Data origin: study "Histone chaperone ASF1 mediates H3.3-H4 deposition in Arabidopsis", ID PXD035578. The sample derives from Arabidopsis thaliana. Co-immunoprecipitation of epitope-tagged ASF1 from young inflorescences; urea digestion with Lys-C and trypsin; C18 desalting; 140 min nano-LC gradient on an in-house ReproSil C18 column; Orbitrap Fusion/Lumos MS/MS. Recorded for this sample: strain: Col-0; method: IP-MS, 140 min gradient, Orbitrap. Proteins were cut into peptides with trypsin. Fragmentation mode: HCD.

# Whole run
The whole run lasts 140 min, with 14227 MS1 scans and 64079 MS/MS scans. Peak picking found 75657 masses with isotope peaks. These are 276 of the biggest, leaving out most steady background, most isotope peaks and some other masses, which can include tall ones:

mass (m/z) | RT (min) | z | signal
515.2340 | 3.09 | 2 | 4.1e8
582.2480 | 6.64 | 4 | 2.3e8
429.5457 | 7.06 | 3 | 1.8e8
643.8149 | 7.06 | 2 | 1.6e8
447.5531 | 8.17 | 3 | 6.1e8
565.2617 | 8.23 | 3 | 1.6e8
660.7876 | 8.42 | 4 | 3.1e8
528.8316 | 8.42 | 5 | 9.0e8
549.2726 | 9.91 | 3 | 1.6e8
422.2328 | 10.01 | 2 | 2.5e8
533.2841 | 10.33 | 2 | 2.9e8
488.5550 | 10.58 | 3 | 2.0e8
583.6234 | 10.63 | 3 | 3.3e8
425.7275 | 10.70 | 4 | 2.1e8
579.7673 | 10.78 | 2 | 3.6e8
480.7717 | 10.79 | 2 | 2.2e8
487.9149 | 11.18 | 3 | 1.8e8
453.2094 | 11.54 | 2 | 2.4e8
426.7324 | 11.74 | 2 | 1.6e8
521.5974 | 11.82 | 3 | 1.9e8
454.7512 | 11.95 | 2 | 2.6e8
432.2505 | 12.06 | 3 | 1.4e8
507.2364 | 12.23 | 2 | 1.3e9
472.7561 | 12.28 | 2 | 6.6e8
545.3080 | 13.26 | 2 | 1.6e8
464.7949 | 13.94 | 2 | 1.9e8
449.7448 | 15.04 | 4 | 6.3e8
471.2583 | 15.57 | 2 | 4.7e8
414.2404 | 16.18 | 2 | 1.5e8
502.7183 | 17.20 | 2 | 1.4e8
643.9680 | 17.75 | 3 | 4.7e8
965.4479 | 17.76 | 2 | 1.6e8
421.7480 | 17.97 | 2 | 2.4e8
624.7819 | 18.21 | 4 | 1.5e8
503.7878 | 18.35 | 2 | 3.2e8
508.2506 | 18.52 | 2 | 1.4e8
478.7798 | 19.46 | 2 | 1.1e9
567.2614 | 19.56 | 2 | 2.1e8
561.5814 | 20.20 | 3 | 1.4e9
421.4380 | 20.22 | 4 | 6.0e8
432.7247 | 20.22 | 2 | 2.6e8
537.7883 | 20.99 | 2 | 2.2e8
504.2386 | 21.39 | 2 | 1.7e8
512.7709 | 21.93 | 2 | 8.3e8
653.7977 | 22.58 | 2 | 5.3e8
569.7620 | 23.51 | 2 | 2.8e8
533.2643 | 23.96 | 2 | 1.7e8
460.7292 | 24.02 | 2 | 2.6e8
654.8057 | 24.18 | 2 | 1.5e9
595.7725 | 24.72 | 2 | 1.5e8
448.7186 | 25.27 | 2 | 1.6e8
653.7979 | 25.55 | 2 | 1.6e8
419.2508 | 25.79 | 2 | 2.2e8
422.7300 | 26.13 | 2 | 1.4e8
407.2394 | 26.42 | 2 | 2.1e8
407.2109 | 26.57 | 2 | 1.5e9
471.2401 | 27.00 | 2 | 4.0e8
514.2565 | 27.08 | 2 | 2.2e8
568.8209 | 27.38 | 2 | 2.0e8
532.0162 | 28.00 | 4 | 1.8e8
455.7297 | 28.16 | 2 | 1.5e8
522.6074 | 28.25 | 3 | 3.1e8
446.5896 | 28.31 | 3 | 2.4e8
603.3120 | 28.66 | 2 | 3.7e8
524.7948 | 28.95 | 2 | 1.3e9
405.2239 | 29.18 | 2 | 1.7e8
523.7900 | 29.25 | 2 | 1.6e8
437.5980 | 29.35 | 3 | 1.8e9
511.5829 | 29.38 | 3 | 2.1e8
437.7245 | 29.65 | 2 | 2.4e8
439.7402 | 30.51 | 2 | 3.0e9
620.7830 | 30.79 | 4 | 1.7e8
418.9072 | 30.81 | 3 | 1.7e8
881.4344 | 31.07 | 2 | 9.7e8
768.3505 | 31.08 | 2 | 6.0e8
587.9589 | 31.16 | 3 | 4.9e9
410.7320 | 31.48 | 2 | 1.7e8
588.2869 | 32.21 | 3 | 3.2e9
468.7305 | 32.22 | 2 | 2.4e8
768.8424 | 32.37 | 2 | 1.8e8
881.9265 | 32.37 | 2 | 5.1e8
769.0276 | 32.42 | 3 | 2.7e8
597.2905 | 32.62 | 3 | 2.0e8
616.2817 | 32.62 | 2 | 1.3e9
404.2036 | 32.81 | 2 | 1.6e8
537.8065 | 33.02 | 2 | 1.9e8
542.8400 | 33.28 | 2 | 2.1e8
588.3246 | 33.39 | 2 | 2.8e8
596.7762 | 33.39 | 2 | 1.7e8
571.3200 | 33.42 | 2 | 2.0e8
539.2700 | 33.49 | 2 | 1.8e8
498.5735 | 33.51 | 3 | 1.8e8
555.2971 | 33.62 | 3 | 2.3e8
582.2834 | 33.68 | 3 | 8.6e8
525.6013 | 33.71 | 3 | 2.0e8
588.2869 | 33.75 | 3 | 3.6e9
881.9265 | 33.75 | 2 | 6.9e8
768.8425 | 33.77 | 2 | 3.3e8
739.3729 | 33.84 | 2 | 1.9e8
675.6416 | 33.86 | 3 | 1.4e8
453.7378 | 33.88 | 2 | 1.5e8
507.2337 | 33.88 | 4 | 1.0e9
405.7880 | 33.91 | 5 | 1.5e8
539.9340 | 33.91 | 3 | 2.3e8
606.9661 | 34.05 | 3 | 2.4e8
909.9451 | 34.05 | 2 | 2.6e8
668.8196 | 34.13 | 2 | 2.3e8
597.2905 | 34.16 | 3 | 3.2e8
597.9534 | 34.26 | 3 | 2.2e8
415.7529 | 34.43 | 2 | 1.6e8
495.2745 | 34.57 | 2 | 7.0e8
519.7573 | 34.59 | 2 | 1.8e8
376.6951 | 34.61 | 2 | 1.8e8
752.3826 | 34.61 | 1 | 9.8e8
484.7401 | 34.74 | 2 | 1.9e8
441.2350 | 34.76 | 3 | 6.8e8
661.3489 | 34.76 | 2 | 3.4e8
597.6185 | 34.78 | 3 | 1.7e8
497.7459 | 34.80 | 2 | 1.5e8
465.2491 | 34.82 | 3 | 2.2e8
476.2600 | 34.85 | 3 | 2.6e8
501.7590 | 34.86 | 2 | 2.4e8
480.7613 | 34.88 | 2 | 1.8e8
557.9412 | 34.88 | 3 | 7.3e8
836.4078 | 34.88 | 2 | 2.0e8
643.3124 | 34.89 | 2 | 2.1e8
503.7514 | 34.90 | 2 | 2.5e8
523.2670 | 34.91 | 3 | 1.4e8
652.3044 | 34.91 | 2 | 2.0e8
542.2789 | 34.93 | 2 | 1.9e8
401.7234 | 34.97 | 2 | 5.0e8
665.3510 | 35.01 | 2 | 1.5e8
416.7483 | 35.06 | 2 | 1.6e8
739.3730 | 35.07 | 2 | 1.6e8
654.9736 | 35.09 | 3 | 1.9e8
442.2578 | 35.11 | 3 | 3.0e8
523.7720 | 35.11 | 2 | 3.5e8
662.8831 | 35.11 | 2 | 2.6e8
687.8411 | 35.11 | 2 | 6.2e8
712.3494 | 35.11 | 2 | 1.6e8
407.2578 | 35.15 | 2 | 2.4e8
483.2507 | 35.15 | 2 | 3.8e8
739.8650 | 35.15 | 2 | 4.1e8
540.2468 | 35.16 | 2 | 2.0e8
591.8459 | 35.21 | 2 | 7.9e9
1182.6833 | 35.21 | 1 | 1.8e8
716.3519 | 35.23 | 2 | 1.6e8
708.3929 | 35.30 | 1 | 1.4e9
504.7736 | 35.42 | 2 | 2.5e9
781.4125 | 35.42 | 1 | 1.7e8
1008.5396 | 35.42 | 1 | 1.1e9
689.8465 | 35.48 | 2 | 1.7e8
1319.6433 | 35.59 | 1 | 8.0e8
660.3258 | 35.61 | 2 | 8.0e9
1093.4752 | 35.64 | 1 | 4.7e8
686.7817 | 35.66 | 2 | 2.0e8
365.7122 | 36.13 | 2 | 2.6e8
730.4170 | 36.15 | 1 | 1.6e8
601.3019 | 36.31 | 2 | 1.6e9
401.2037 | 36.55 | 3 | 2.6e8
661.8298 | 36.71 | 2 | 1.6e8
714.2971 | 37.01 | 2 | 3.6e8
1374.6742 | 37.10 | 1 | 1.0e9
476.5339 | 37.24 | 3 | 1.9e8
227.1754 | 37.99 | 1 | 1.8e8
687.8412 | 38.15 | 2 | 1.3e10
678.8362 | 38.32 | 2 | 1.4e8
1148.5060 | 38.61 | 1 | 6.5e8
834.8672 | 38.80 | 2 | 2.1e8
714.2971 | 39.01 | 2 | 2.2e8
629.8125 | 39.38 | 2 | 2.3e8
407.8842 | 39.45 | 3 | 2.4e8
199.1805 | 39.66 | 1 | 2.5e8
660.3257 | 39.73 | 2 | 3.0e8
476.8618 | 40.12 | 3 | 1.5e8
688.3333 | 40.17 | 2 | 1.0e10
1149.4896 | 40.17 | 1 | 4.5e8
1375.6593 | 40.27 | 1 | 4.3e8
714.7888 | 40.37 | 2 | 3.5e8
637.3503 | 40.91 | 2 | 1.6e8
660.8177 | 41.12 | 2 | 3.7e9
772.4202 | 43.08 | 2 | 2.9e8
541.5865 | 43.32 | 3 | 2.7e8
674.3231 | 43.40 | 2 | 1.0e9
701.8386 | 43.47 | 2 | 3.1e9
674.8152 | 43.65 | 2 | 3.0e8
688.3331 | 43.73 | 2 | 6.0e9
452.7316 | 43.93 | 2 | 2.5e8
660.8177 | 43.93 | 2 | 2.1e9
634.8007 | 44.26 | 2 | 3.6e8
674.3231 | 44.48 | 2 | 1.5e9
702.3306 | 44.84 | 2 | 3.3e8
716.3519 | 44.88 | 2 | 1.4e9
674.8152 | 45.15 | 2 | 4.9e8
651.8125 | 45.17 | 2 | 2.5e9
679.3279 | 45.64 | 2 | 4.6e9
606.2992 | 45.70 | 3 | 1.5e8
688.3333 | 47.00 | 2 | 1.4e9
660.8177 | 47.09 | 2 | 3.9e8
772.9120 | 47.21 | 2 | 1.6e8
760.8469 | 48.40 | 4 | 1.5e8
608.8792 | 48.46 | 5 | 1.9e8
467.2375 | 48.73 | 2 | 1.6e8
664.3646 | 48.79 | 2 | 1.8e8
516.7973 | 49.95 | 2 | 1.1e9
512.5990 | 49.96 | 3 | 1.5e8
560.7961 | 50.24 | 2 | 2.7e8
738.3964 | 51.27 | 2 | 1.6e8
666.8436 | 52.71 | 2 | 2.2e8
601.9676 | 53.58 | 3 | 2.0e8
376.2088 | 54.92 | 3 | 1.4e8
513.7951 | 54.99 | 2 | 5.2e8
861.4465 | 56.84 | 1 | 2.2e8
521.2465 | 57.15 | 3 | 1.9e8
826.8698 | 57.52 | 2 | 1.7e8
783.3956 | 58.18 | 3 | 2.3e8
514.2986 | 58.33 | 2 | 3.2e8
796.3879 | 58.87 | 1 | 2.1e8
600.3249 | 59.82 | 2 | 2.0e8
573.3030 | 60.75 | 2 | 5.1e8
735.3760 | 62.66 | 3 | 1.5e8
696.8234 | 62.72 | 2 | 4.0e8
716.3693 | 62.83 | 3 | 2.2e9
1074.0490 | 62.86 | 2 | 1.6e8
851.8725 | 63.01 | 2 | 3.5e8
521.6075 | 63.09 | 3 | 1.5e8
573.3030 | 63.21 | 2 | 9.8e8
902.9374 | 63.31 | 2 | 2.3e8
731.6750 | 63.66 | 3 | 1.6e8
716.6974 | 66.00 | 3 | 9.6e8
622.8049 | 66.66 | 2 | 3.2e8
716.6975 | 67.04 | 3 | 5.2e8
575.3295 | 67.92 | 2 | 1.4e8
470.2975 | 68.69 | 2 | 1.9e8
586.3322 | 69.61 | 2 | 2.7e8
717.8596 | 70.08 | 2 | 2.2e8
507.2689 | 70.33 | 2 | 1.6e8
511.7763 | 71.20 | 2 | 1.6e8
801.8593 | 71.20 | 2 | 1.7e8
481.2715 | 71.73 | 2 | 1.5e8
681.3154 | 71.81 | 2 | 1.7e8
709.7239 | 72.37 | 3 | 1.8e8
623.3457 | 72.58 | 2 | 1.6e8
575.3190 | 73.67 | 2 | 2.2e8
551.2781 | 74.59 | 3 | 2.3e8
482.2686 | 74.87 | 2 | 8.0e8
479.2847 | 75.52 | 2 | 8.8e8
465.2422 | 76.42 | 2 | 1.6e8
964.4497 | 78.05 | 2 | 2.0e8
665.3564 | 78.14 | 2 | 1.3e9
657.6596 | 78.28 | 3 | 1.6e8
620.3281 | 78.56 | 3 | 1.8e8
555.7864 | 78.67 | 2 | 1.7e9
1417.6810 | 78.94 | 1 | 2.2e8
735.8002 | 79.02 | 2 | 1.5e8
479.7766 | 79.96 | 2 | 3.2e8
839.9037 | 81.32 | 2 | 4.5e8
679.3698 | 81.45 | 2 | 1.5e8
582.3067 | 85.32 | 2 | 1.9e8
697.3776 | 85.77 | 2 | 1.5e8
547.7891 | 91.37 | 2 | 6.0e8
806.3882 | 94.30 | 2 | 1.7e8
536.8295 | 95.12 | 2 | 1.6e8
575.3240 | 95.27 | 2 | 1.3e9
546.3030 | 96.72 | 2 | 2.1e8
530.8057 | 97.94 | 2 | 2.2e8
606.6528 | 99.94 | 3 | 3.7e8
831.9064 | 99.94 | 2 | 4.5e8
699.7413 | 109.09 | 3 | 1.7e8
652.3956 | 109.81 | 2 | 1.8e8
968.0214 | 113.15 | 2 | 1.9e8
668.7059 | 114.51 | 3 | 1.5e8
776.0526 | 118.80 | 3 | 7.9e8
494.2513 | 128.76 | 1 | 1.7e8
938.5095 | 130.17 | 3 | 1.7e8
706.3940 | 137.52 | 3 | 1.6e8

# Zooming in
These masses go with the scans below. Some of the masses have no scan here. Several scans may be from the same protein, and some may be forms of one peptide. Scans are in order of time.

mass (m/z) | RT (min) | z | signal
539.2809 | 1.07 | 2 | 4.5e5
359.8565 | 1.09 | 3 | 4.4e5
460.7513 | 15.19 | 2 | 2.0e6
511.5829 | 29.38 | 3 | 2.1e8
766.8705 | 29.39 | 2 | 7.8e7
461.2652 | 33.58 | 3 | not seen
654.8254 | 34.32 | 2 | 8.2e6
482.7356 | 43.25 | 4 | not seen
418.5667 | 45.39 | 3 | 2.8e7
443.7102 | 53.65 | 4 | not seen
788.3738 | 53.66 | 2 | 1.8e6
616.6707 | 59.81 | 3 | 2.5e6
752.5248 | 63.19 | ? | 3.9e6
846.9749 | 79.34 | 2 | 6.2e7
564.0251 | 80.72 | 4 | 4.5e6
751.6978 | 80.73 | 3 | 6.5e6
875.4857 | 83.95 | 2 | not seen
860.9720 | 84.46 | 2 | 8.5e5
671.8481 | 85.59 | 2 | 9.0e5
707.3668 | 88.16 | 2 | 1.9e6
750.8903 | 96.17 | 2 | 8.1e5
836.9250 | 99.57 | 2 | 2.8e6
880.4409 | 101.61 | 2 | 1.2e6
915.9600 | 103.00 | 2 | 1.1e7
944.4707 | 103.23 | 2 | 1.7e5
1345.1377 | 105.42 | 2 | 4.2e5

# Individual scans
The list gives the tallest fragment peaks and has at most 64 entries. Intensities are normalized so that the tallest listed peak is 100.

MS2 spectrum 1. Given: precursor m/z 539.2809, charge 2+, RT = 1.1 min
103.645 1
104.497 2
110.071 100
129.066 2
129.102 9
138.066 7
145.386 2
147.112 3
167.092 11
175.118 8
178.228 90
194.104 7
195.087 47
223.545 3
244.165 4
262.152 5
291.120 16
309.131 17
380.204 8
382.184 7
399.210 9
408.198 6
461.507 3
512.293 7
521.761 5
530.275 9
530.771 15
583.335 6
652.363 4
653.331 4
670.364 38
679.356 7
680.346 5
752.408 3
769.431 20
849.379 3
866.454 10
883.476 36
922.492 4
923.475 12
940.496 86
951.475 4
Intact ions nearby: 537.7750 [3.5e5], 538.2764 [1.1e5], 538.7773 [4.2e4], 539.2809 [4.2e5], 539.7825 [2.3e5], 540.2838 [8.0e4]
Interpreted peaks:
  175.118 y1
  262.152 y2
  399.210 y3
  512.293 y4
  583.335 y5
  670.364 y6
  769.431 y7
  883.476 y8
  940.496 y9
  195.087 b2
  309.131 b3
  408.198 b4
  679.356 b7
  382.184 y3-17
  653.331 y6-17
  752.408 y7-17
  866.454 y8-17
  922.492 y9-18
  923.475 y9-17
  291.120 b3-18
  167.092 a2
  380.204 a4
  530.275 precursor-18^2+
  530.771 precursor-17^2+
  110.071 imm H
Putative IDs:
* HGNVSALHSR (confidence 99%)

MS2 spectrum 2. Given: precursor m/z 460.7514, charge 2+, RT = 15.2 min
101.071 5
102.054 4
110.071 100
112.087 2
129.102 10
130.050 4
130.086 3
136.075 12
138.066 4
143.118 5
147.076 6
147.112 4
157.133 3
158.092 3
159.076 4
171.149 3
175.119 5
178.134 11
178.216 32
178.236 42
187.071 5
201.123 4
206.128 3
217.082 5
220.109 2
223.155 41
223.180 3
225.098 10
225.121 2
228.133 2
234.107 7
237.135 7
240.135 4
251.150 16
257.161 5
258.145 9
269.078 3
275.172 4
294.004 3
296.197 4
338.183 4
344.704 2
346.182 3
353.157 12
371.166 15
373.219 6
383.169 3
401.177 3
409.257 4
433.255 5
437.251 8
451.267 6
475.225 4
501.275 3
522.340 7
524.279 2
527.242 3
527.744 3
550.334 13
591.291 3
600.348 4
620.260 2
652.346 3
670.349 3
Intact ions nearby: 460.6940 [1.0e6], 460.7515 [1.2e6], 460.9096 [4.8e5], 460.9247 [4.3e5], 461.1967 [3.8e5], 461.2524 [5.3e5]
Interpreted peaks:
  147.076 y1
  234.107 y2
  371.166 y3
  670.349 y6
  251.150 b2
  338.183 b3
  451.267 b4
  550.334 b5
  130.050 y1-17
  217.082 y2-17
  353.157 y3-18
  652.346 y6-18
  433.255 b4-18
  223.155 a2
  522.340 a5
  201.123 int. IS
  225.098 int. HS
  237.135 int. VH
  437.251 int. SLVH
  101.071 imm Q
  110.071 imm H
Putative IDs:
* HISLVHSQ (confidence 99%)

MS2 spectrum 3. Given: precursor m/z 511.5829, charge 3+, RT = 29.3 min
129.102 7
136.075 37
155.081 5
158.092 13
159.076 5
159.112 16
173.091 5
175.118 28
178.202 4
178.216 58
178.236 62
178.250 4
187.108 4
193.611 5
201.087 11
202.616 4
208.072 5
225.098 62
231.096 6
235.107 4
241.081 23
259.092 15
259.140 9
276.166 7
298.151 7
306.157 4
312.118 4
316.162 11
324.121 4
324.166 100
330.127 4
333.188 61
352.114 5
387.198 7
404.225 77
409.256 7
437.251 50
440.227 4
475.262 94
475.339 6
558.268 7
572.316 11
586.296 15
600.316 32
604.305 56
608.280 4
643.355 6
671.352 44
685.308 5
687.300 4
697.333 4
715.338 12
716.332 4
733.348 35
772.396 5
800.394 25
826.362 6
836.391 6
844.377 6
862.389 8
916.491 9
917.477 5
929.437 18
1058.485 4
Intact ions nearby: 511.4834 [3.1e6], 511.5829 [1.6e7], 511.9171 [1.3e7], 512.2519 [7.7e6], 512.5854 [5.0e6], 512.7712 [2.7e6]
Interpreted peaks:
  175.118 y1
  276.166 y2
  333.188 y3
  404.225 y4
  202.616 y4^2+
  475.262 y5
  604.305 y6
  733.348 y7
  862.389 y8
  225.098 b2
  324.166 b3
  437.251 b4
  600.316 b5
  671.352 b6
  800.394 b7
  929.437 b8
  1058.485 b9
  158.092 y1-17
  259.140 y2-17
  316.162 y3-17
  387.198 y4-17
  193.611 y4-18^2+
  586.296 y6-18
  715.338 y7-18
  844.377 y8-18
  306.157 b3-18
  409.256 a4
  572.316 a5
  643.355 a6
  772.396 a7
  159.076 int. GT
  173.091 int. AE-28
  201.087 int. AE
  231.096 int. EE-28
  235.107 int. YA
  241.081 int. EE-18
  259.092 int. EE
  312.118 int. AEE-18
  330.127 int. AEE
  136.075 imm Y
Putative IDs:
* SHVIYAEEEAAGTR (confidence 99%)

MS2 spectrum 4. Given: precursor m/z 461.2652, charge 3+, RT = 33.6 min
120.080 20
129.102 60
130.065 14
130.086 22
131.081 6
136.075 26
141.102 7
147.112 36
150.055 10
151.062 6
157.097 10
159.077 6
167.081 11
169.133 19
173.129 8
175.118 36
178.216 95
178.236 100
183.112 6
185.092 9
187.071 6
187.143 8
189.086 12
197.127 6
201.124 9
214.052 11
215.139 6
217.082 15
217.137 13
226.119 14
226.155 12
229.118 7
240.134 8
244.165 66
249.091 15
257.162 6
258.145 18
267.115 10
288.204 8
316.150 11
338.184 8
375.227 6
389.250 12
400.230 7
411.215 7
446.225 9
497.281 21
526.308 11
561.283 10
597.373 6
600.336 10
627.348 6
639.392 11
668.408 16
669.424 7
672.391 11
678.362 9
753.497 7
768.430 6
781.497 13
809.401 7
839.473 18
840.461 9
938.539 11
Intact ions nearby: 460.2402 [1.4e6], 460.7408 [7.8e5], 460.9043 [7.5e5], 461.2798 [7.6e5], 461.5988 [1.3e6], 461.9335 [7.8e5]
Interpreted peaks:
  175.118 y1
  288.204 y2
  389.250 y3
  526.308 y4
  639.392 y5
  768.430 y6
  839.473 y7
  938.539 y8
  627.348 y11^2+
Putative IDs:
* KSEVVAEIHTLR (confidence 90%)

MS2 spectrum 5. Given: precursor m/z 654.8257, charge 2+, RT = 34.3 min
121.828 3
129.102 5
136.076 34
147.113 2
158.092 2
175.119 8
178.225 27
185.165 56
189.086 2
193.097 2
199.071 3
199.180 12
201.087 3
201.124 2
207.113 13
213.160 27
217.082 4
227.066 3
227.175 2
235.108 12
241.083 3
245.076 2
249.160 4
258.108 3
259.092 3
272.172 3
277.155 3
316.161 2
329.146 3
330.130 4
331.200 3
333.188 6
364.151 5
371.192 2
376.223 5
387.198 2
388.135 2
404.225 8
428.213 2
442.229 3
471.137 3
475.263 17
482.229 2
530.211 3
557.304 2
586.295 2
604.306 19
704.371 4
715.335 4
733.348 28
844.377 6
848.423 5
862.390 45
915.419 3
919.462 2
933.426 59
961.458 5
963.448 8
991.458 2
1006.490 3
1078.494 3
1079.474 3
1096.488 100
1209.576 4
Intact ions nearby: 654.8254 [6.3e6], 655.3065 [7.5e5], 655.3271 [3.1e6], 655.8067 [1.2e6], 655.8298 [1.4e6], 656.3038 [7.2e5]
Relative to scan 3, the neutral mass is about 224.09 Da lighter. The peaks in common include scan 3's y1, y3, y4, y5, y6, y7 and y8. Moved by the same mass: scan 3's b4 to 213.160 (b2 here), b5 to 376.223 (b3 here).
Interpreted peaks:
  175.119 y1
  333.188 y3
  404.225 y4
  475.263 y5
  604.306 y6
  733.348 y7
  862.390 y8
  933.426 y9
  1096.488 y10
  1209.576 y11
  213.160 b2
  376.223 b3
  158.092 y1-17
  316.161 y3-17
  387.198 y4-17
  586.295 y6-18
  715.335 y7-18
  844.377 y8-18
  915.419 y9-18
  1079.474 y10-17
  185.165 a2
  201.087 int. AE
  207.113 int. YA-28
  235.108 int. YA
  241.083 int. EE-18
  249.160 int. IY-28
  259.092 int. EE
  277.155 int. IY
  329.146 int. EAAG
  330.130 int. AEE
  364.151 int. YAE
  388.135 int. EEE
  136.076 imm Y
Putative IDs:
* VIYAEEEAAGTR (confidence 99%)

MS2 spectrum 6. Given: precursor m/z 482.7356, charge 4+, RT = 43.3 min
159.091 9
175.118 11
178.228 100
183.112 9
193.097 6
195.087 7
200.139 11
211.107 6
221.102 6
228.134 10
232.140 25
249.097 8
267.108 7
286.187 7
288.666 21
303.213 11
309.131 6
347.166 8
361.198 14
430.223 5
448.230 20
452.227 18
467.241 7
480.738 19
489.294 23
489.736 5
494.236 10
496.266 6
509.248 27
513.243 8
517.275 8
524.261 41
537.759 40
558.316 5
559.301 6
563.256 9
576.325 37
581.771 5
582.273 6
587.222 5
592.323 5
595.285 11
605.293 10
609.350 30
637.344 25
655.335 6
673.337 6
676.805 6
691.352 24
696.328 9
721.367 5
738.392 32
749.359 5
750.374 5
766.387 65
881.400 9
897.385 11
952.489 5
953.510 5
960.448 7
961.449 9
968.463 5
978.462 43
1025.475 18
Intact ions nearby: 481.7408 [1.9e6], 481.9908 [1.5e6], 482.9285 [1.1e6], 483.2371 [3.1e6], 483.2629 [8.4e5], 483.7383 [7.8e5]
Interpreted peaks:
  303.213 y2
  489.294 y3
  576.325 y4
  288.666 y4^2+
  691.352 y5
  968.463 y8
  1025.475 y9
  513.243 y9^2+
  581.771 y10^2+
  467.241 b3
  524.261 b4
  637.344 b5
  766.387 b6
  452.227 b7^2+
  480.738 b8^2+
  509.248 b9^2+
  537.759 b10^2+
  676.805 b12^2+
  286.187 y2-17
  558.316 y4-18
  559.301 y4-17
  673.337 y5-18
  749.359 b6-17
  496.266 a4
  609.350 a5
  738.392 a6
  195.087 int. HG
  249.097 int. EH-18
  267.108 int. EH
  309.131 int. HGGG
  430.223 int. SWR
  159.091 imm W
  582.273 y10^2+ isotope
Putative IDs:
* RFYGIEHGGGYDSWRK (confidence 99%)

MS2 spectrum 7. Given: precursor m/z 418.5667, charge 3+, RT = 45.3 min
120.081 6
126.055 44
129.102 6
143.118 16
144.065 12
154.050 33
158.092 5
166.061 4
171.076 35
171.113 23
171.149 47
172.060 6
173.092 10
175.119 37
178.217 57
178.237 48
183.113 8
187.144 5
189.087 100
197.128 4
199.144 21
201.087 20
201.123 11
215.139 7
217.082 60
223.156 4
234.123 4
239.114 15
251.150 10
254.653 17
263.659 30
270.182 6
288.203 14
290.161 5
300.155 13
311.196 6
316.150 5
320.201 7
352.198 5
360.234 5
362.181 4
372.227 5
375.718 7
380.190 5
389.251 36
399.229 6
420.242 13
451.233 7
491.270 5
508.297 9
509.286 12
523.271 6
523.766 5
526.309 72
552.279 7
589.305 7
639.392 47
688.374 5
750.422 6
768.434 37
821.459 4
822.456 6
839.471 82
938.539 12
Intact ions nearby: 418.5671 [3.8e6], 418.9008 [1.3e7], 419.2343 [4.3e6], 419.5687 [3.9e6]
Compared with scan 4, the neutral mass is about 128.10 Da lighter. Shared peaks include scan 4's y1, y2, y3, y4, y5, y6, y7 and y8.
Interpreted peaks:
  175.119 y1
  288.203 y2
  389.251 y3
  526.309 y4
  263.659 y4^2+
  639.392 y5
  320.201 y5^2+
  768.434 y6
  839.471 y7
  420.242 y7^2+
  938.539 y8
  217.082 b2
  316.150 b3
  158.092 y1-17
  372.227 y3-17
  508.297 y4-18
  509.286 y4-17
  254.653 y4-18^2+
  311.196 y5-18^2+
  750.422 y6-18
  375.718 y6-18^2+
  821.459 y7-18
  189.087 a2
  143.118 int. VA-28
  171.113 int. VA
  171.149 int. VV-28
  173.092 int. AE-28
  187.144 int. TL-28
  197.128 int. TL-18
  199.144 int. VV
  201.087 int. AE
  215.139 int. TL
  223.156 int. IH-28
  239.114 int. HT
  251.150 int. IH
  270.182 int. VVA
  300.155 int. VAE
  352.198 int. IHT
  362.181 int. EIH-18
  380.190 int. EIH
  451.233 int. AEIH
Putative IDs:
* SEVVAEIHTLR (confidence 99%)

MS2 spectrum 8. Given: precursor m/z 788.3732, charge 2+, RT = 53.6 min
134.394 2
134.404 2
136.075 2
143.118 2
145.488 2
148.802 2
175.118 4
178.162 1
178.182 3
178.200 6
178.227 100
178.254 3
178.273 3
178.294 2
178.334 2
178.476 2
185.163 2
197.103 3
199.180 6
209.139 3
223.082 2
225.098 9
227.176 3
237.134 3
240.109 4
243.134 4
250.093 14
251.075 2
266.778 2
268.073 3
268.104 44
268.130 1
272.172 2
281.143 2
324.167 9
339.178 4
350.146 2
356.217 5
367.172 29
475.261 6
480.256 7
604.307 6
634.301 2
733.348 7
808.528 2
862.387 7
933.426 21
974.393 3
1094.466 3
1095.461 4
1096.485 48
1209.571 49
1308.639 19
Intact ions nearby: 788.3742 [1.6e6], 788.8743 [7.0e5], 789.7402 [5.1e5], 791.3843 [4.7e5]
Compared with scan 3, the neutral mass is about 43.00 Da heavier. Recurring here: scan 3's y1, y5, y6, y7 and y8. Moved by the same mass: scan 3's b2 to 268.104, b3 to 367.172, b4 to 480.256.
Interpreted peaks:
  175.118 y1
  475.261 y5
  604.307 y6
  733.348 y7
  862.387 y8
  933.426 y9
  1096.485 y10
  1209.571 y11
  1308.639 y12
  268.104 b2
  367.172 b3
  480.256 b4
  250.093 b2-18
  240.109 a2
  339.178 a3
  209.139 int. HV-28
  237.134 int. HV
  136.075 imm Y
Putative IDs:
* [+43.0058]-SHVIYAEEEAAGTR (confidence 85%)

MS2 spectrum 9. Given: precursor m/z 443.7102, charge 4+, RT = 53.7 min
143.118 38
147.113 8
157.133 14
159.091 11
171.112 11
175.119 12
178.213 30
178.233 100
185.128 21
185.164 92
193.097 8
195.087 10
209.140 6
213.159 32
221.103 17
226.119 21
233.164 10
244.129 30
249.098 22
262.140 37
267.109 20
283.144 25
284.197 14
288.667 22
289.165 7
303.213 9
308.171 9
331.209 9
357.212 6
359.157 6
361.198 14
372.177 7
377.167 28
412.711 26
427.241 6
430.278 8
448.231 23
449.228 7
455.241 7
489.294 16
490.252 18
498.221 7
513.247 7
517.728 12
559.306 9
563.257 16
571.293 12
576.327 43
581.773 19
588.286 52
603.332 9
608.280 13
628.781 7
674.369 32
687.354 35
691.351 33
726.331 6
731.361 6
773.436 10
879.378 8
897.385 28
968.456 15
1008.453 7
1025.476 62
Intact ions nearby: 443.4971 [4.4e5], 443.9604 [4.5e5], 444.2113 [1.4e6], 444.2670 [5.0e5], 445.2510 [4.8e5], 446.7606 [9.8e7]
Relative to scan 6, this peptide measures about 156.10 Da lighter. The peaks in common include that scan's y3, y4, y4^2+, y5, y8, y9, y9^2+ and y10^2+.
Interpreted peaks:
  147.113 y1
  303.213 y2
  489.294 y3
  576.327 y4
  288.667 y4^2+
  691.351 y5
  968.456 y8
  1025.476 y9
  513.247 y9^2+
  581.773 y10^2+
  559.306 y4-17
  1008.453 y9-17
  283.144 a2
  159.091 imm W
Putative IDs:
* FYGIEHGGGYDSWRK (confidence 99%)

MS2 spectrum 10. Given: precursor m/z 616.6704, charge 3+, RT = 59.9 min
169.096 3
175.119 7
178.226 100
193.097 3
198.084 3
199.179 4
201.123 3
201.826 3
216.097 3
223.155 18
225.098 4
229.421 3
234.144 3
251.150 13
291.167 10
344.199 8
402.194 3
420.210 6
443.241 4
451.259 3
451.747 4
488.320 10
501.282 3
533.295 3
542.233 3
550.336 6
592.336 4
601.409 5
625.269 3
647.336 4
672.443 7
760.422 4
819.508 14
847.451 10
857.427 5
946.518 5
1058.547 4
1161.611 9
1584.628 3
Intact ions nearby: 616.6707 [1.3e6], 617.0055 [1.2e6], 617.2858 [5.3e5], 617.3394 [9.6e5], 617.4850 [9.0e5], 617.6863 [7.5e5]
Against scan 2, the neutral mass is about 927.50 Da heavier. Shared peaks include that scan's b2, b4 and b5. Shifted by that mass: that scan's y2 to 1161.611 (y11 here).
Interpreted peaks:
  234.144 y2
  291.167 y3
  420.210 y4
  533.295 y5
  647.336 y6
  760.422 y7
  847.451 y8
  946.518 y9
  1161.611 y11
  251.150 b2
  451.259 b4
  550.336 b5
  344.199 b6^2+
  451.747 b8^2+
  501.282 b9^2+
  402.194 y4-18
  592.336 b11-18^2+
  223.155 a2
Putative IDs:
* HISLVHSQVSLNIEGSK (confidence 99%)

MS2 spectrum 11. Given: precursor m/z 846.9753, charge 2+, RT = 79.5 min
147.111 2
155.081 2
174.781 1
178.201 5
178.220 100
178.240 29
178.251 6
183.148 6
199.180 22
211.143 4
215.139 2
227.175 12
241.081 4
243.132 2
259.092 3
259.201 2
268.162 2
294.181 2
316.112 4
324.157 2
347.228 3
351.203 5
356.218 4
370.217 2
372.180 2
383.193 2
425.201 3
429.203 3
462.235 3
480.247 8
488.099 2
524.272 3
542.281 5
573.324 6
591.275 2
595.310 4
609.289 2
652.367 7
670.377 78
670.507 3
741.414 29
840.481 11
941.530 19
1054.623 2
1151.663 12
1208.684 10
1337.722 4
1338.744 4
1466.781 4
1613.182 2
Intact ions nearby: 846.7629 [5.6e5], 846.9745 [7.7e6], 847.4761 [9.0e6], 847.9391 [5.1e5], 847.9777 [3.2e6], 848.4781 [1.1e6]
Interpreted peaks:
  147.111 y1
  347.228 y3
  573.324 y5
  670.377 y6
  741.414 y7
  840.481 y8
  941.530 y9
  1054.623 y10
  1151.663 y11
  1208.684 y12
  1337.722 y13
  1466.781 y14
  227.175 b2
  356.218 b3
  542.281 b5
  652.367 y6-18
  524.272 b5-18
  199.180 a2
  155.081 int. GP
  183.148 int. PI-28
  211.143 int. PI
  215.139 int. IT
  241.081 int. EE-18
  243.132 int. IE
  259.092 int. EE
  268.162 int. GPI
  316.112 int. EEG
  324.157 int. PPE
  425.201 int. PPET
Putative IDs:
* IIEEGPITVAPPETVK (confidence 99%)

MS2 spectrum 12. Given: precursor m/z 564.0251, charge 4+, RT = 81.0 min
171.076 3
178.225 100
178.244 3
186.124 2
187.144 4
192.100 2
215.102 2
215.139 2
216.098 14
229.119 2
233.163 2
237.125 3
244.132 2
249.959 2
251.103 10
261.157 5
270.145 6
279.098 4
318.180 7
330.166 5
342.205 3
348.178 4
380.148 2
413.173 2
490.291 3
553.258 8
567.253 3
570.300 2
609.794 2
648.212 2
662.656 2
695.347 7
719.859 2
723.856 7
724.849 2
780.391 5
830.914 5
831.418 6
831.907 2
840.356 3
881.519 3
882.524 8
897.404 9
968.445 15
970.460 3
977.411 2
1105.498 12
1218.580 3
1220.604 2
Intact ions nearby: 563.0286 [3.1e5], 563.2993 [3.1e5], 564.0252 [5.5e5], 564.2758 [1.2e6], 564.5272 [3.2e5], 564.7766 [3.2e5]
Interpreted peaks:
  261.157 y2
  695.347 y5
  348.178 y5^2+
  897.404 y7
  968.445 y8
  1105.498 y9
  553.258 y9^2+
  1218.580 y10
  609.794 y10^2+
  723.856 y12^2+
  780.391 y13^2+
  830.914 y14^2+
  216.098 b2
  244.132 y2-17
  413.173 b4-17
  330.166 int. TID
  342.205 int. IDL
  380.148 int. DYT
  831.418 y14^2+ isotope
Putative IDs:
* TNVDYTIDLLHASDYRDNK (confidence 99%)

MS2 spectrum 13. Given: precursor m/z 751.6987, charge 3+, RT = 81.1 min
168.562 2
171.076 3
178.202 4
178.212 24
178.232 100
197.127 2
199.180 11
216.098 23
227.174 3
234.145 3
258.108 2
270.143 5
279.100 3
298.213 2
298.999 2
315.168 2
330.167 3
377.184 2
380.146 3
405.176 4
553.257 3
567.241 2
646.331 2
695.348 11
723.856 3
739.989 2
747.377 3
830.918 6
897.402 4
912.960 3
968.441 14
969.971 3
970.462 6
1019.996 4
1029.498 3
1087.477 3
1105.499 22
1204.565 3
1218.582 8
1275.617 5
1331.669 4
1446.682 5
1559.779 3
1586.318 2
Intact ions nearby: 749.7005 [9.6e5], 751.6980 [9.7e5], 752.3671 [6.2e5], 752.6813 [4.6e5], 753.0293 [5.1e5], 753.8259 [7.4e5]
The same neutral mass as scan 12, at another charge and at about the same time. Shared peaks include that scan's y5, y7, y8, y9, y9^2+, y10, y12^2+ and y14^2+.
Interpreted peaks:
  695.348 y5
  897.402 y7
  968.441 y8
  1105.499 y9
  553.257 y9^2+
  1218.582 y10
  1331.669 y11
  1446.682 y12
  723.856 y12^2+
  1559.779 y13
  830.918 y14^2+
  969.971 y16^2+
  216.098 b2
  315.168 b3
  1087.477 y9-18
  330.167 int. TID
  380.146 int. DYT
Putative IDs:
* TNVDYTIDLLHASDYRDNK (confidence 99%)

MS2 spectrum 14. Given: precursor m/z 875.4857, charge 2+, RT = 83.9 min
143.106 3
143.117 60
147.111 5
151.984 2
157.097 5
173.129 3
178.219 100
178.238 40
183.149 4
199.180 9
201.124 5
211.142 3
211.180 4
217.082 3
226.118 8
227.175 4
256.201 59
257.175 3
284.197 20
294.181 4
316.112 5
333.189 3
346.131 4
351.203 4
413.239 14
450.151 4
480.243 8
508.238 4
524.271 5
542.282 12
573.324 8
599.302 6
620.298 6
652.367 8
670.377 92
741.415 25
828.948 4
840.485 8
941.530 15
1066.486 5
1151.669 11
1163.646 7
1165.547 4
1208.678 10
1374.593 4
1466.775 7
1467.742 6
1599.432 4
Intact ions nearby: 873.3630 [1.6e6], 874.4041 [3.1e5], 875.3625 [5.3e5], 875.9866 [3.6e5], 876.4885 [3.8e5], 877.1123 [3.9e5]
Compared with scan 11, the neutral mass is about 57.02 Da heavier. Recurring here: that scan's y5, y6, y7, y8, y9, y11, y12 and y14. Moved by the same mass: that scan's b2 to 284.197, b3 to 413.239, b5 to 599.302.
Interpreted peaks:
  147.111 y1
  573.324 y5
  670.377 y6
  741.415 y7
  840.485 y8
  941.530 y9
  1151.669 y11
  1208.678 y12
  1466.775 y14
  284.197 b2
  413.239 b3
  542.282 b4
  599.302 b5
  652.367 y6-18
  524.271 b4-18
  143.117 a1
  256.201 a2
  173.129 int. TV-28
  183.149 int. PI-28
  201.124 int. TV
  211.142 int. PI
  316.112 int. EEG
Putative IDs:
* [+57.0215]-IIEEGPITVAPPETVK (confidence 75%)

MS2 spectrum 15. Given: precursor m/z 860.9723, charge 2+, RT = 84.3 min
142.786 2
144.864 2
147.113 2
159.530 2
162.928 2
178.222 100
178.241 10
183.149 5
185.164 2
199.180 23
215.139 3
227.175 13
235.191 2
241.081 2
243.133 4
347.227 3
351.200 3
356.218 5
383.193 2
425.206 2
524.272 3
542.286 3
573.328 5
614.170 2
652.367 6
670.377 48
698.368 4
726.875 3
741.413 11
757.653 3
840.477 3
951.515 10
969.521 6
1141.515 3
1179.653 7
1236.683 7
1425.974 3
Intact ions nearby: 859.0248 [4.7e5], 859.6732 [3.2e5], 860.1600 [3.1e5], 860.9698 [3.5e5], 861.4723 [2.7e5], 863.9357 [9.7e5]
Relative to scan 11, the neutral mass is about 27.99 Da heavier. Shared peaks include scan 11's b3, b5, y1, y3, y5, y6, y7 and y8. Shifted by that mass: that scan's y9 to 969.521, y11 to 1179.653, y12 to 1236.683.
Interpreted peaks:
  147.113 y1
  347.227 y3
  573.328 y5
  670.377 y6
  741.413 y7
  840.477 y8
  969.521 y9
  1179.653 y11
  1236.683 y12
  227.175 b2
  356.218 b3
  542.286 b5
  652.367 y6-18
  951.515 y9-18
  524.272 b5-18
  199.180 a2
  215.139 int. IE-28
  243.133 int. IE
Putative IDs:
* IIEEGPIT[+27.9949]VAPPETVK (confidence 90%)

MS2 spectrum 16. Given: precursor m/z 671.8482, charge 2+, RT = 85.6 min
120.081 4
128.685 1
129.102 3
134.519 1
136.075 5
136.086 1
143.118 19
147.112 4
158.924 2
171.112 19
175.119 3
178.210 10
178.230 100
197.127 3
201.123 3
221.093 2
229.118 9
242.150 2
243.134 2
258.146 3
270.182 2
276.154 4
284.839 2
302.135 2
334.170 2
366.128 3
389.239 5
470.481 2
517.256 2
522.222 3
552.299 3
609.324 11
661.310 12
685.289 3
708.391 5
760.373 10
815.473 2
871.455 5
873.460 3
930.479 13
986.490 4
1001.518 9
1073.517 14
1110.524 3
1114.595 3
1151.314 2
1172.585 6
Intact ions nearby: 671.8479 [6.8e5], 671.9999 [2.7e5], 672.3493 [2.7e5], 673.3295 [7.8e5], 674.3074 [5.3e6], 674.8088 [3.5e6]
Interpreted peaks:
  147.112 y1
  276.154 y2
  389.239 y3
  552.299 y4
  609.324 y5
  708.391 y6
  871.455 y7
  986.490 y8
  1073.517 y9
  1172.585 y10
  171.112 b2
  270.182 b3
  129.102 y1-18
  258.146 y2-18
  143.118 a2
  302.135 int. VSD
  366.128 int. SDY
  136.075 imm Y
Putative IDs:
* AVVSDYVGYLEK (confidence 99%)

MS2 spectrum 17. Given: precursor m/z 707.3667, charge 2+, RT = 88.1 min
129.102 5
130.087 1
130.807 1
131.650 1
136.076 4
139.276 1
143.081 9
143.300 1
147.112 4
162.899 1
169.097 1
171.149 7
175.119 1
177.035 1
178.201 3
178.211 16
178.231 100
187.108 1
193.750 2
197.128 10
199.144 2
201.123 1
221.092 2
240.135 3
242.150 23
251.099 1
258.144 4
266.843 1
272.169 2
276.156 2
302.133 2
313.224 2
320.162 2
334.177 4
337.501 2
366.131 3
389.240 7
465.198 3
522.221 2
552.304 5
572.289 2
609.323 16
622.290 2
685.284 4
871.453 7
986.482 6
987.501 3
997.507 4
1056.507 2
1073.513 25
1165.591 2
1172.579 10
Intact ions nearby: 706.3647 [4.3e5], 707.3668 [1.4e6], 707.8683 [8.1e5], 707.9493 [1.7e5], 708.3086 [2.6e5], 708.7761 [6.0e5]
Relative to scan 16, the neutral mass is about 71.04 Da heavier. Shared peaks include scan 16's y2, y3, y4, y5, y7, y8, y9 and y10. Moved by the same mass: scan 16's b2 to 242.150 (b3 here).
Interpreted peaks:
  147.112 y1
  276.156 y2
  389.240 y3
  552.304 y4
  609.323 y5
  871.453 y7
  986.482 y8
  1073.513 y9
  1172.579 y10
  143.081 b2
  242.150 b3
  129.102 y1-18
  130.087 y1-17
  258.144 y2-18
  302.133 int. VSD
  320.162 int. YVG
  334.177 int. GYL
  366.131 int. SDY
  465.198 int. VSDY
  136.076 imm Y
Putative IDs:
* AAVVSDYVGYLEK (confidence 99%)

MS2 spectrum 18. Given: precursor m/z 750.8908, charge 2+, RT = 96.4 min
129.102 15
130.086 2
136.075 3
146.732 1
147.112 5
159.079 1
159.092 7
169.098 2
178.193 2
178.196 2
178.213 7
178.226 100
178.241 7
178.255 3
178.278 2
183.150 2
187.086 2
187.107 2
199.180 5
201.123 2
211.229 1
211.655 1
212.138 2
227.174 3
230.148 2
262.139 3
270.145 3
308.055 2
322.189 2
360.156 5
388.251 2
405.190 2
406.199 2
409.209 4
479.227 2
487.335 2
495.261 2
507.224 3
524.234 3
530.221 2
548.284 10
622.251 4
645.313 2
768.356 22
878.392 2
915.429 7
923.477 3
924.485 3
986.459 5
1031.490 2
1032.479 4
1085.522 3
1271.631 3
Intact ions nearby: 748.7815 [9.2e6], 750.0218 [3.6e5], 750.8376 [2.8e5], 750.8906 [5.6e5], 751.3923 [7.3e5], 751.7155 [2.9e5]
Interpreted peaks:
  147.112 y1
  262.139 y2
  409.209 y3
  524.234 y4
  768.356 y6
  915.429 y7
  986.459 y8
  1085.522 y9
  1271.631 y11
  230.148 b2
  129.102 y1-18
  130.086 y1-17
  212.138 b2-18
  360.156 int. PFD
  507.224 int. FPFD
  622.251 int. PFDFD
Putative IDs:
* KTSVVAFPFDFDK (confidence 99%)

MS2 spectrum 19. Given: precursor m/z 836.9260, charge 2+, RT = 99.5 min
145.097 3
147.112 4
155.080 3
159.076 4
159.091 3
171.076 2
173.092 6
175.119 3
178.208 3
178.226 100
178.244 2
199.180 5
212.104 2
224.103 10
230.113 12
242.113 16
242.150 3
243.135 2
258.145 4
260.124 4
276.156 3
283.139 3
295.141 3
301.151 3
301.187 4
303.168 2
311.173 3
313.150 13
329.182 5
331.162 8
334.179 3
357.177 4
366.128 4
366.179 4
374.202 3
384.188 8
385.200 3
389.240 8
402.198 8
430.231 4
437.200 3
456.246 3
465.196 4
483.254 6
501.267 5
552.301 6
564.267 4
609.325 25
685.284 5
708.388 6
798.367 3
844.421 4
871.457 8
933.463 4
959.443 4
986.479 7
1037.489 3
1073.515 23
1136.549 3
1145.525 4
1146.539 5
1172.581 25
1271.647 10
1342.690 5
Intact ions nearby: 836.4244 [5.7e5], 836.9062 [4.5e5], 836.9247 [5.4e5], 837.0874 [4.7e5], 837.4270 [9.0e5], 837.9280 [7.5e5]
Against scan 17, this peptide measures about 259.12 Da heavier. Shared peaks include that scan's y2, y3, y4, y5, y7, y8, y9 and y10. Shifted by that mass: scan 17's b2 to 402.198 (b5 here), b3 to 501.267 (b6 here).
Interpreted peaks:
  147.112 y1
  276.156 y2
  389.240 y3
  552.301 y4
  609.325 y5
  708.388 y6
  871.457 y7
  986.479 y8
  1073.515 y9
  1172.581 y10
  1271.647 y11
  1342.690 y12
  173.092 b2
  260.124 b3
  331.162 b4
  402.198 b5
  501.267 b6
  258.145 y2-18
  155.080 b2-18
  242.113 b3-18
  313.150 b4-18
  384.188 b5-18
  483.254 b6-18
  145.097 a2
  303.168 a4
  374.202 a5
  159.076 int. SA
  212.104 int. SAA-18
  230.113 int. SAA
  242.150 int. AAV
  243.135 int. LE
  329.182 int. SAAV
  366.128 int. SDY
  465.196 int. VSDY
Putative IDs:
* ATSAAVVSDYVGYLEK (confidence 99%)

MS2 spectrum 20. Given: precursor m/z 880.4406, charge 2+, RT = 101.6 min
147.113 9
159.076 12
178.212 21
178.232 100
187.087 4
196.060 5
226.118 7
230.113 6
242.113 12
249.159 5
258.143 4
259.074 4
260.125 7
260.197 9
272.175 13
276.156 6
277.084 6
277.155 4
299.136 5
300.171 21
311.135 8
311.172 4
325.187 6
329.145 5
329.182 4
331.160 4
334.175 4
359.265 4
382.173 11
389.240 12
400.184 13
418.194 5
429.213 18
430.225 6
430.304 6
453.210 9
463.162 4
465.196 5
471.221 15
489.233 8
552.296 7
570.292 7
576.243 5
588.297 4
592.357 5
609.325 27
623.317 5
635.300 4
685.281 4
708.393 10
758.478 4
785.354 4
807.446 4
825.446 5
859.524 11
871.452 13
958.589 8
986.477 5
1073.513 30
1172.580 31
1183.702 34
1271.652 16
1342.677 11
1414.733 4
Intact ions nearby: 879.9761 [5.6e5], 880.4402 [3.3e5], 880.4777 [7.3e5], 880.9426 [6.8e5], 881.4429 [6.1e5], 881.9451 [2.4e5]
Relative to scan 19, this peptide measures about 87.03 Da heavier. The peaks in common include scan 19's y5, y6, y7, y8, y9, y10, y11 and y12. Moved by the same mass: that scan's b2 to 260.125 (b3 here), b4 to 418.194 (b5 here), b5 to 489.233 (b6 here), b6 to 588.297 (b7 here).
Interpreted peaks:
  147.113 y1
  276.156 y2
  389.240 y3
  552.296 y4
  609.325 y5
  708.393 y6
  871.452 y7
  986.477 y8
  1073.513 y9
  1172.580 y10
  1271.652 y11
  1342.677 y12
  159.076 b2
  260.125 b3
  418.194 b5
  489.233 b6
  588.297 b7
  258.143 y2-18
  242.113 b3-18
  329.145 b4-18
  400.184 b5-18
  471.221 b6-18
  570.292 b7-18
  230.113 int. SAA
  249.159 int. YL-28
  277.155 int. YL
  329.182 int. SAAV
  331.160 int. ATSA
  334.175 int. GYL
  465.196 int. VSDY
Putative IDs:
* SATSAAVVSDYVGYLEK (confidence 99%)

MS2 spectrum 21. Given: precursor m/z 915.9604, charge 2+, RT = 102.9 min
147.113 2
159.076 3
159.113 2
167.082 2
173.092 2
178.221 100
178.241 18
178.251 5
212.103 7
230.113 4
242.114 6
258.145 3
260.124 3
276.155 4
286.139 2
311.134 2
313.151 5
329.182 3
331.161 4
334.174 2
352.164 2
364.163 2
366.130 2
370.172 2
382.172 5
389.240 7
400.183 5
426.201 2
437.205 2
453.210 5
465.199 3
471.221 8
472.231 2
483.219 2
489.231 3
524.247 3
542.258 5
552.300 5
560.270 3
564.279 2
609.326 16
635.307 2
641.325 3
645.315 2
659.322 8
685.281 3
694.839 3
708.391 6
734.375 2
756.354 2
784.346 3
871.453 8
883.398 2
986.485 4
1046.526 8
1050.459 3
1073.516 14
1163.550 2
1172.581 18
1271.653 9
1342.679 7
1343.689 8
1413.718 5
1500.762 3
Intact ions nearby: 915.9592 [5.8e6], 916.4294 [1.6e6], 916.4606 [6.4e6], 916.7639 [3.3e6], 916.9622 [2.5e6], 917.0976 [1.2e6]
Compared with scan 20, the neutral mass is about 71.04 Da heavier. Recurring here: that scan's y5, y6, y7, y8, y9, y10, y11 and y12. Shifted by that mass: scan 20's b2 to 230.113 (b3 here), b3 to 331.161 (b4 here), b5 to 489.231 (b6 here), b6 to 560.270 (b7 here).
Interpreted peaks:
  147.113 y1
  276.155 y2
  389.240 y3
  552.300 y4
  609.326 y5
  708.391 y6
  871.453 y7
  986.485 y8
  1073.516 y9
  1172.581 y10
  1271.653 y11
  1342.679 y12
  1413.718 y13
  1500.762 y14
  159.076 b2
  230.113 b3
  331.161 b4
  489.231 b6
  560.270 b7
  258.145 y2-18
  212.103 b3-18
  313.151 b4-18
  400.183 b5-18
  471.221 b6-18
  542.258 b7-18
  641.325 b8-18
  173.092 int. AT
  242.114 int. SAT-18
  260.124 int. SAT
  329.182 int. SAAV
  334.174 int. GYL
  366.130 int. SDY
  465.199 int. VSDY
  1343.689 y12 isotope
Putative IDs:
* ASATSAAVVSDYVGYLEK (confidence 99%)

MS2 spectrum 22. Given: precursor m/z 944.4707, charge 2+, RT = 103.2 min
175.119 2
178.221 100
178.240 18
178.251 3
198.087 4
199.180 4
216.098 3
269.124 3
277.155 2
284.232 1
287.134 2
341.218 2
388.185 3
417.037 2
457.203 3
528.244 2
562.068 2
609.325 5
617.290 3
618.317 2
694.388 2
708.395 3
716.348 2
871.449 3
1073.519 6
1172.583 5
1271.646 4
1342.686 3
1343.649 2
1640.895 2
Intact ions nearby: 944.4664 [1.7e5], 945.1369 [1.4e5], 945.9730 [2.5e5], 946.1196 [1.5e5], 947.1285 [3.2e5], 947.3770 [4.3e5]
Against scan 21, this peptide measures about 57.02 Da heavier. Recurring here: that scan's y5, y6, y7, y9, y10, y11 and y12. Shifted by that mass: scan 21's b2 to 216.098, b3 to 287.134, b4 to 388.185, b7 to 617.290.
Interpreted peaks:
  609.325 y5
  708.395 y6
  871.449 y7
  1073.519 y9
  1172.583 y10
  1271.646 y11
  1342.686 y12
  216.098 b2
  287.134 b3
  388.185 b4
  617.290 b7
  716.348 b8
  198.087 b2-18
  269.124 b3-18
  457.203 b5-18
  528.244 b6-18
  341.218 int. AAVV
Putative IDs:
* [+57.0215]-ASATSAAVVSDYVGYLEK (confidence 75%)

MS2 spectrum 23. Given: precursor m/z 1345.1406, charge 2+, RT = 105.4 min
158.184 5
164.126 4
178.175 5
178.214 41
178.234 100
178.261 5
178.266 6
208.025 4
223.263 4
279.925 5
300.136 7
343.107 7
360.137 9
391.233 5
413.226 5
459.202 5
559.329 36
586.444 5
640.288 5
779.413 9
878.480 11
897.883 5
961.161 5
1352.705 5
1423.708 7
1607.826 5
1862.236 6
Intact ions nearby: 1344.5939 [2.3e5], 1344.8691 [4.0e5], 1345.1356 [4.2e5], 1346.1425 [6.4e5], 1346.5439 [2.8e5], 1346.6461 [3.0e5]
Interpreted peaks:
  391.233 y3
  559.329 y5
  779.413 y7
  878.480 y8
  1423.708 y13
  1607.826 y15
  360.137 b3
  459.202 b4
  343.107 b3-17
  300.136 int. PAM
Putative IDs:
* QAC[+57.0215]VYTTEEAIASC[+57.0215]QVVGYPAMIK (confidence 90%)

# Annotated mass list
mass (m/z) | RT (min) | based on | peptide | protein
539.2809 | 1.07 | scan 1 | HGNVSALHSR | ACC1
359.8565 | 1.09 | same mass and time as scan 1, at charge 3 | HGNVSALHSR | ACC1
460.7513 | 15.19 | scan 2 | HISLVHSQ | ACC1 (or a close relative)
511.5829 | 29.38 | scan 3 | SHVIYAEEEAAGTR | ACC1
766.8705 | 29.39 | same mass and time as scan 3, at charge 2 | SHVIYAEEEAAGTR | ACC1
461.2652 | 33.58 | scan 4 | KSEVVAEIHTLR | ACC1
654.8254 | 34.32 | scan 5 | VIYAEEEAAGTR | ACC1
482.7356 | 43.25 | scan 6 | RFYGIEHGGGYDSWRK | ACC1
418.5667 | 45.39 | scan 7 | SEVVAEIHTLR | ACC1 (or a close relative)
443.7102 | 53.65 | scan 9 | FYGIEHGGGYDSWRK | ACC1
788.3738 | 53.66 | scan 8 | [+43.0058]-SHVIYAEEEAAGTR | ACC1
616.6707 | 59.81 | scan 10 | HISLVHSQVSLNIEGSK | ACC1 (or a close relative)
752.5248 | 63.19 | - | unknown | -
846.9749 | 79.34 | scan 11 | IIEEGPITVAPPETVK | ACC1
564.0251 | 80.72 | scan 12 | TNVDYTIDLLHASDYRDNK | ACC1
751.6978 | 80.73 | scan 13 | TNVDYTIDLLHASDYRDNK | ACC1
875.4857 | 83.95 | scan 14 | [+57.0215]-IIEEGPITVAPPETVK (uncertain) | ACC1, if the peptide is right
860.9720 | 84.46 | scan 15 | IIEEGPIT[+27.9949]VAPPETVK | ACC1
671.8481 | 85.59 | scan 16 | AVVSDYVGYLEK | ACC1 (or a close relative)
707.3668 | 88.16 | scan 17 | AAVVSDYVGYLEK | ACC1
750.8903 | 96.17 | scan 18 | KTSVVAFPFDFDK | ACC1
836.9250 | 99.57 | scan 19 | ATSAAVVSDYVGYLEK | ACC1
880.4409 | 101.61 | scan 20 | SATSAAVVSDYVGYLEK | ACC1
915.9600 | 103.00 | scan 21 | ASATSAAVVSDYVGYLEK | ACC1
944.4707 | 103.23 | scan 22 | [+57.0215]-ASATSAAVVSDYVGYLEK (uncertain) | ACC1, if the peptide is right
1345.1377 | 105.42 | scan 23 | QAC[+57.0215]VYTTEEAIASC[+57.0215]QVVGYPAMIK | ACC1

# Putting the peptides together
- Scans 1, 2, 3, 4, 5, 6, 7, 8, 9, 10, 11, 12, 13, 15, 16, 17, 18, 19, 20, 21 and 23: 18 peptides of Acetyl-CoA carboxylase 1 (ACC1, Q38970). These scans cover residues 202-225, 281-290, 301-316, 393-420, 514-532, 565-582, 589-605, 624-635 and 647-660 of its 2254 residues. 4 of the peptides could also come from a close relative. Scans 14 and 22 may belong here too.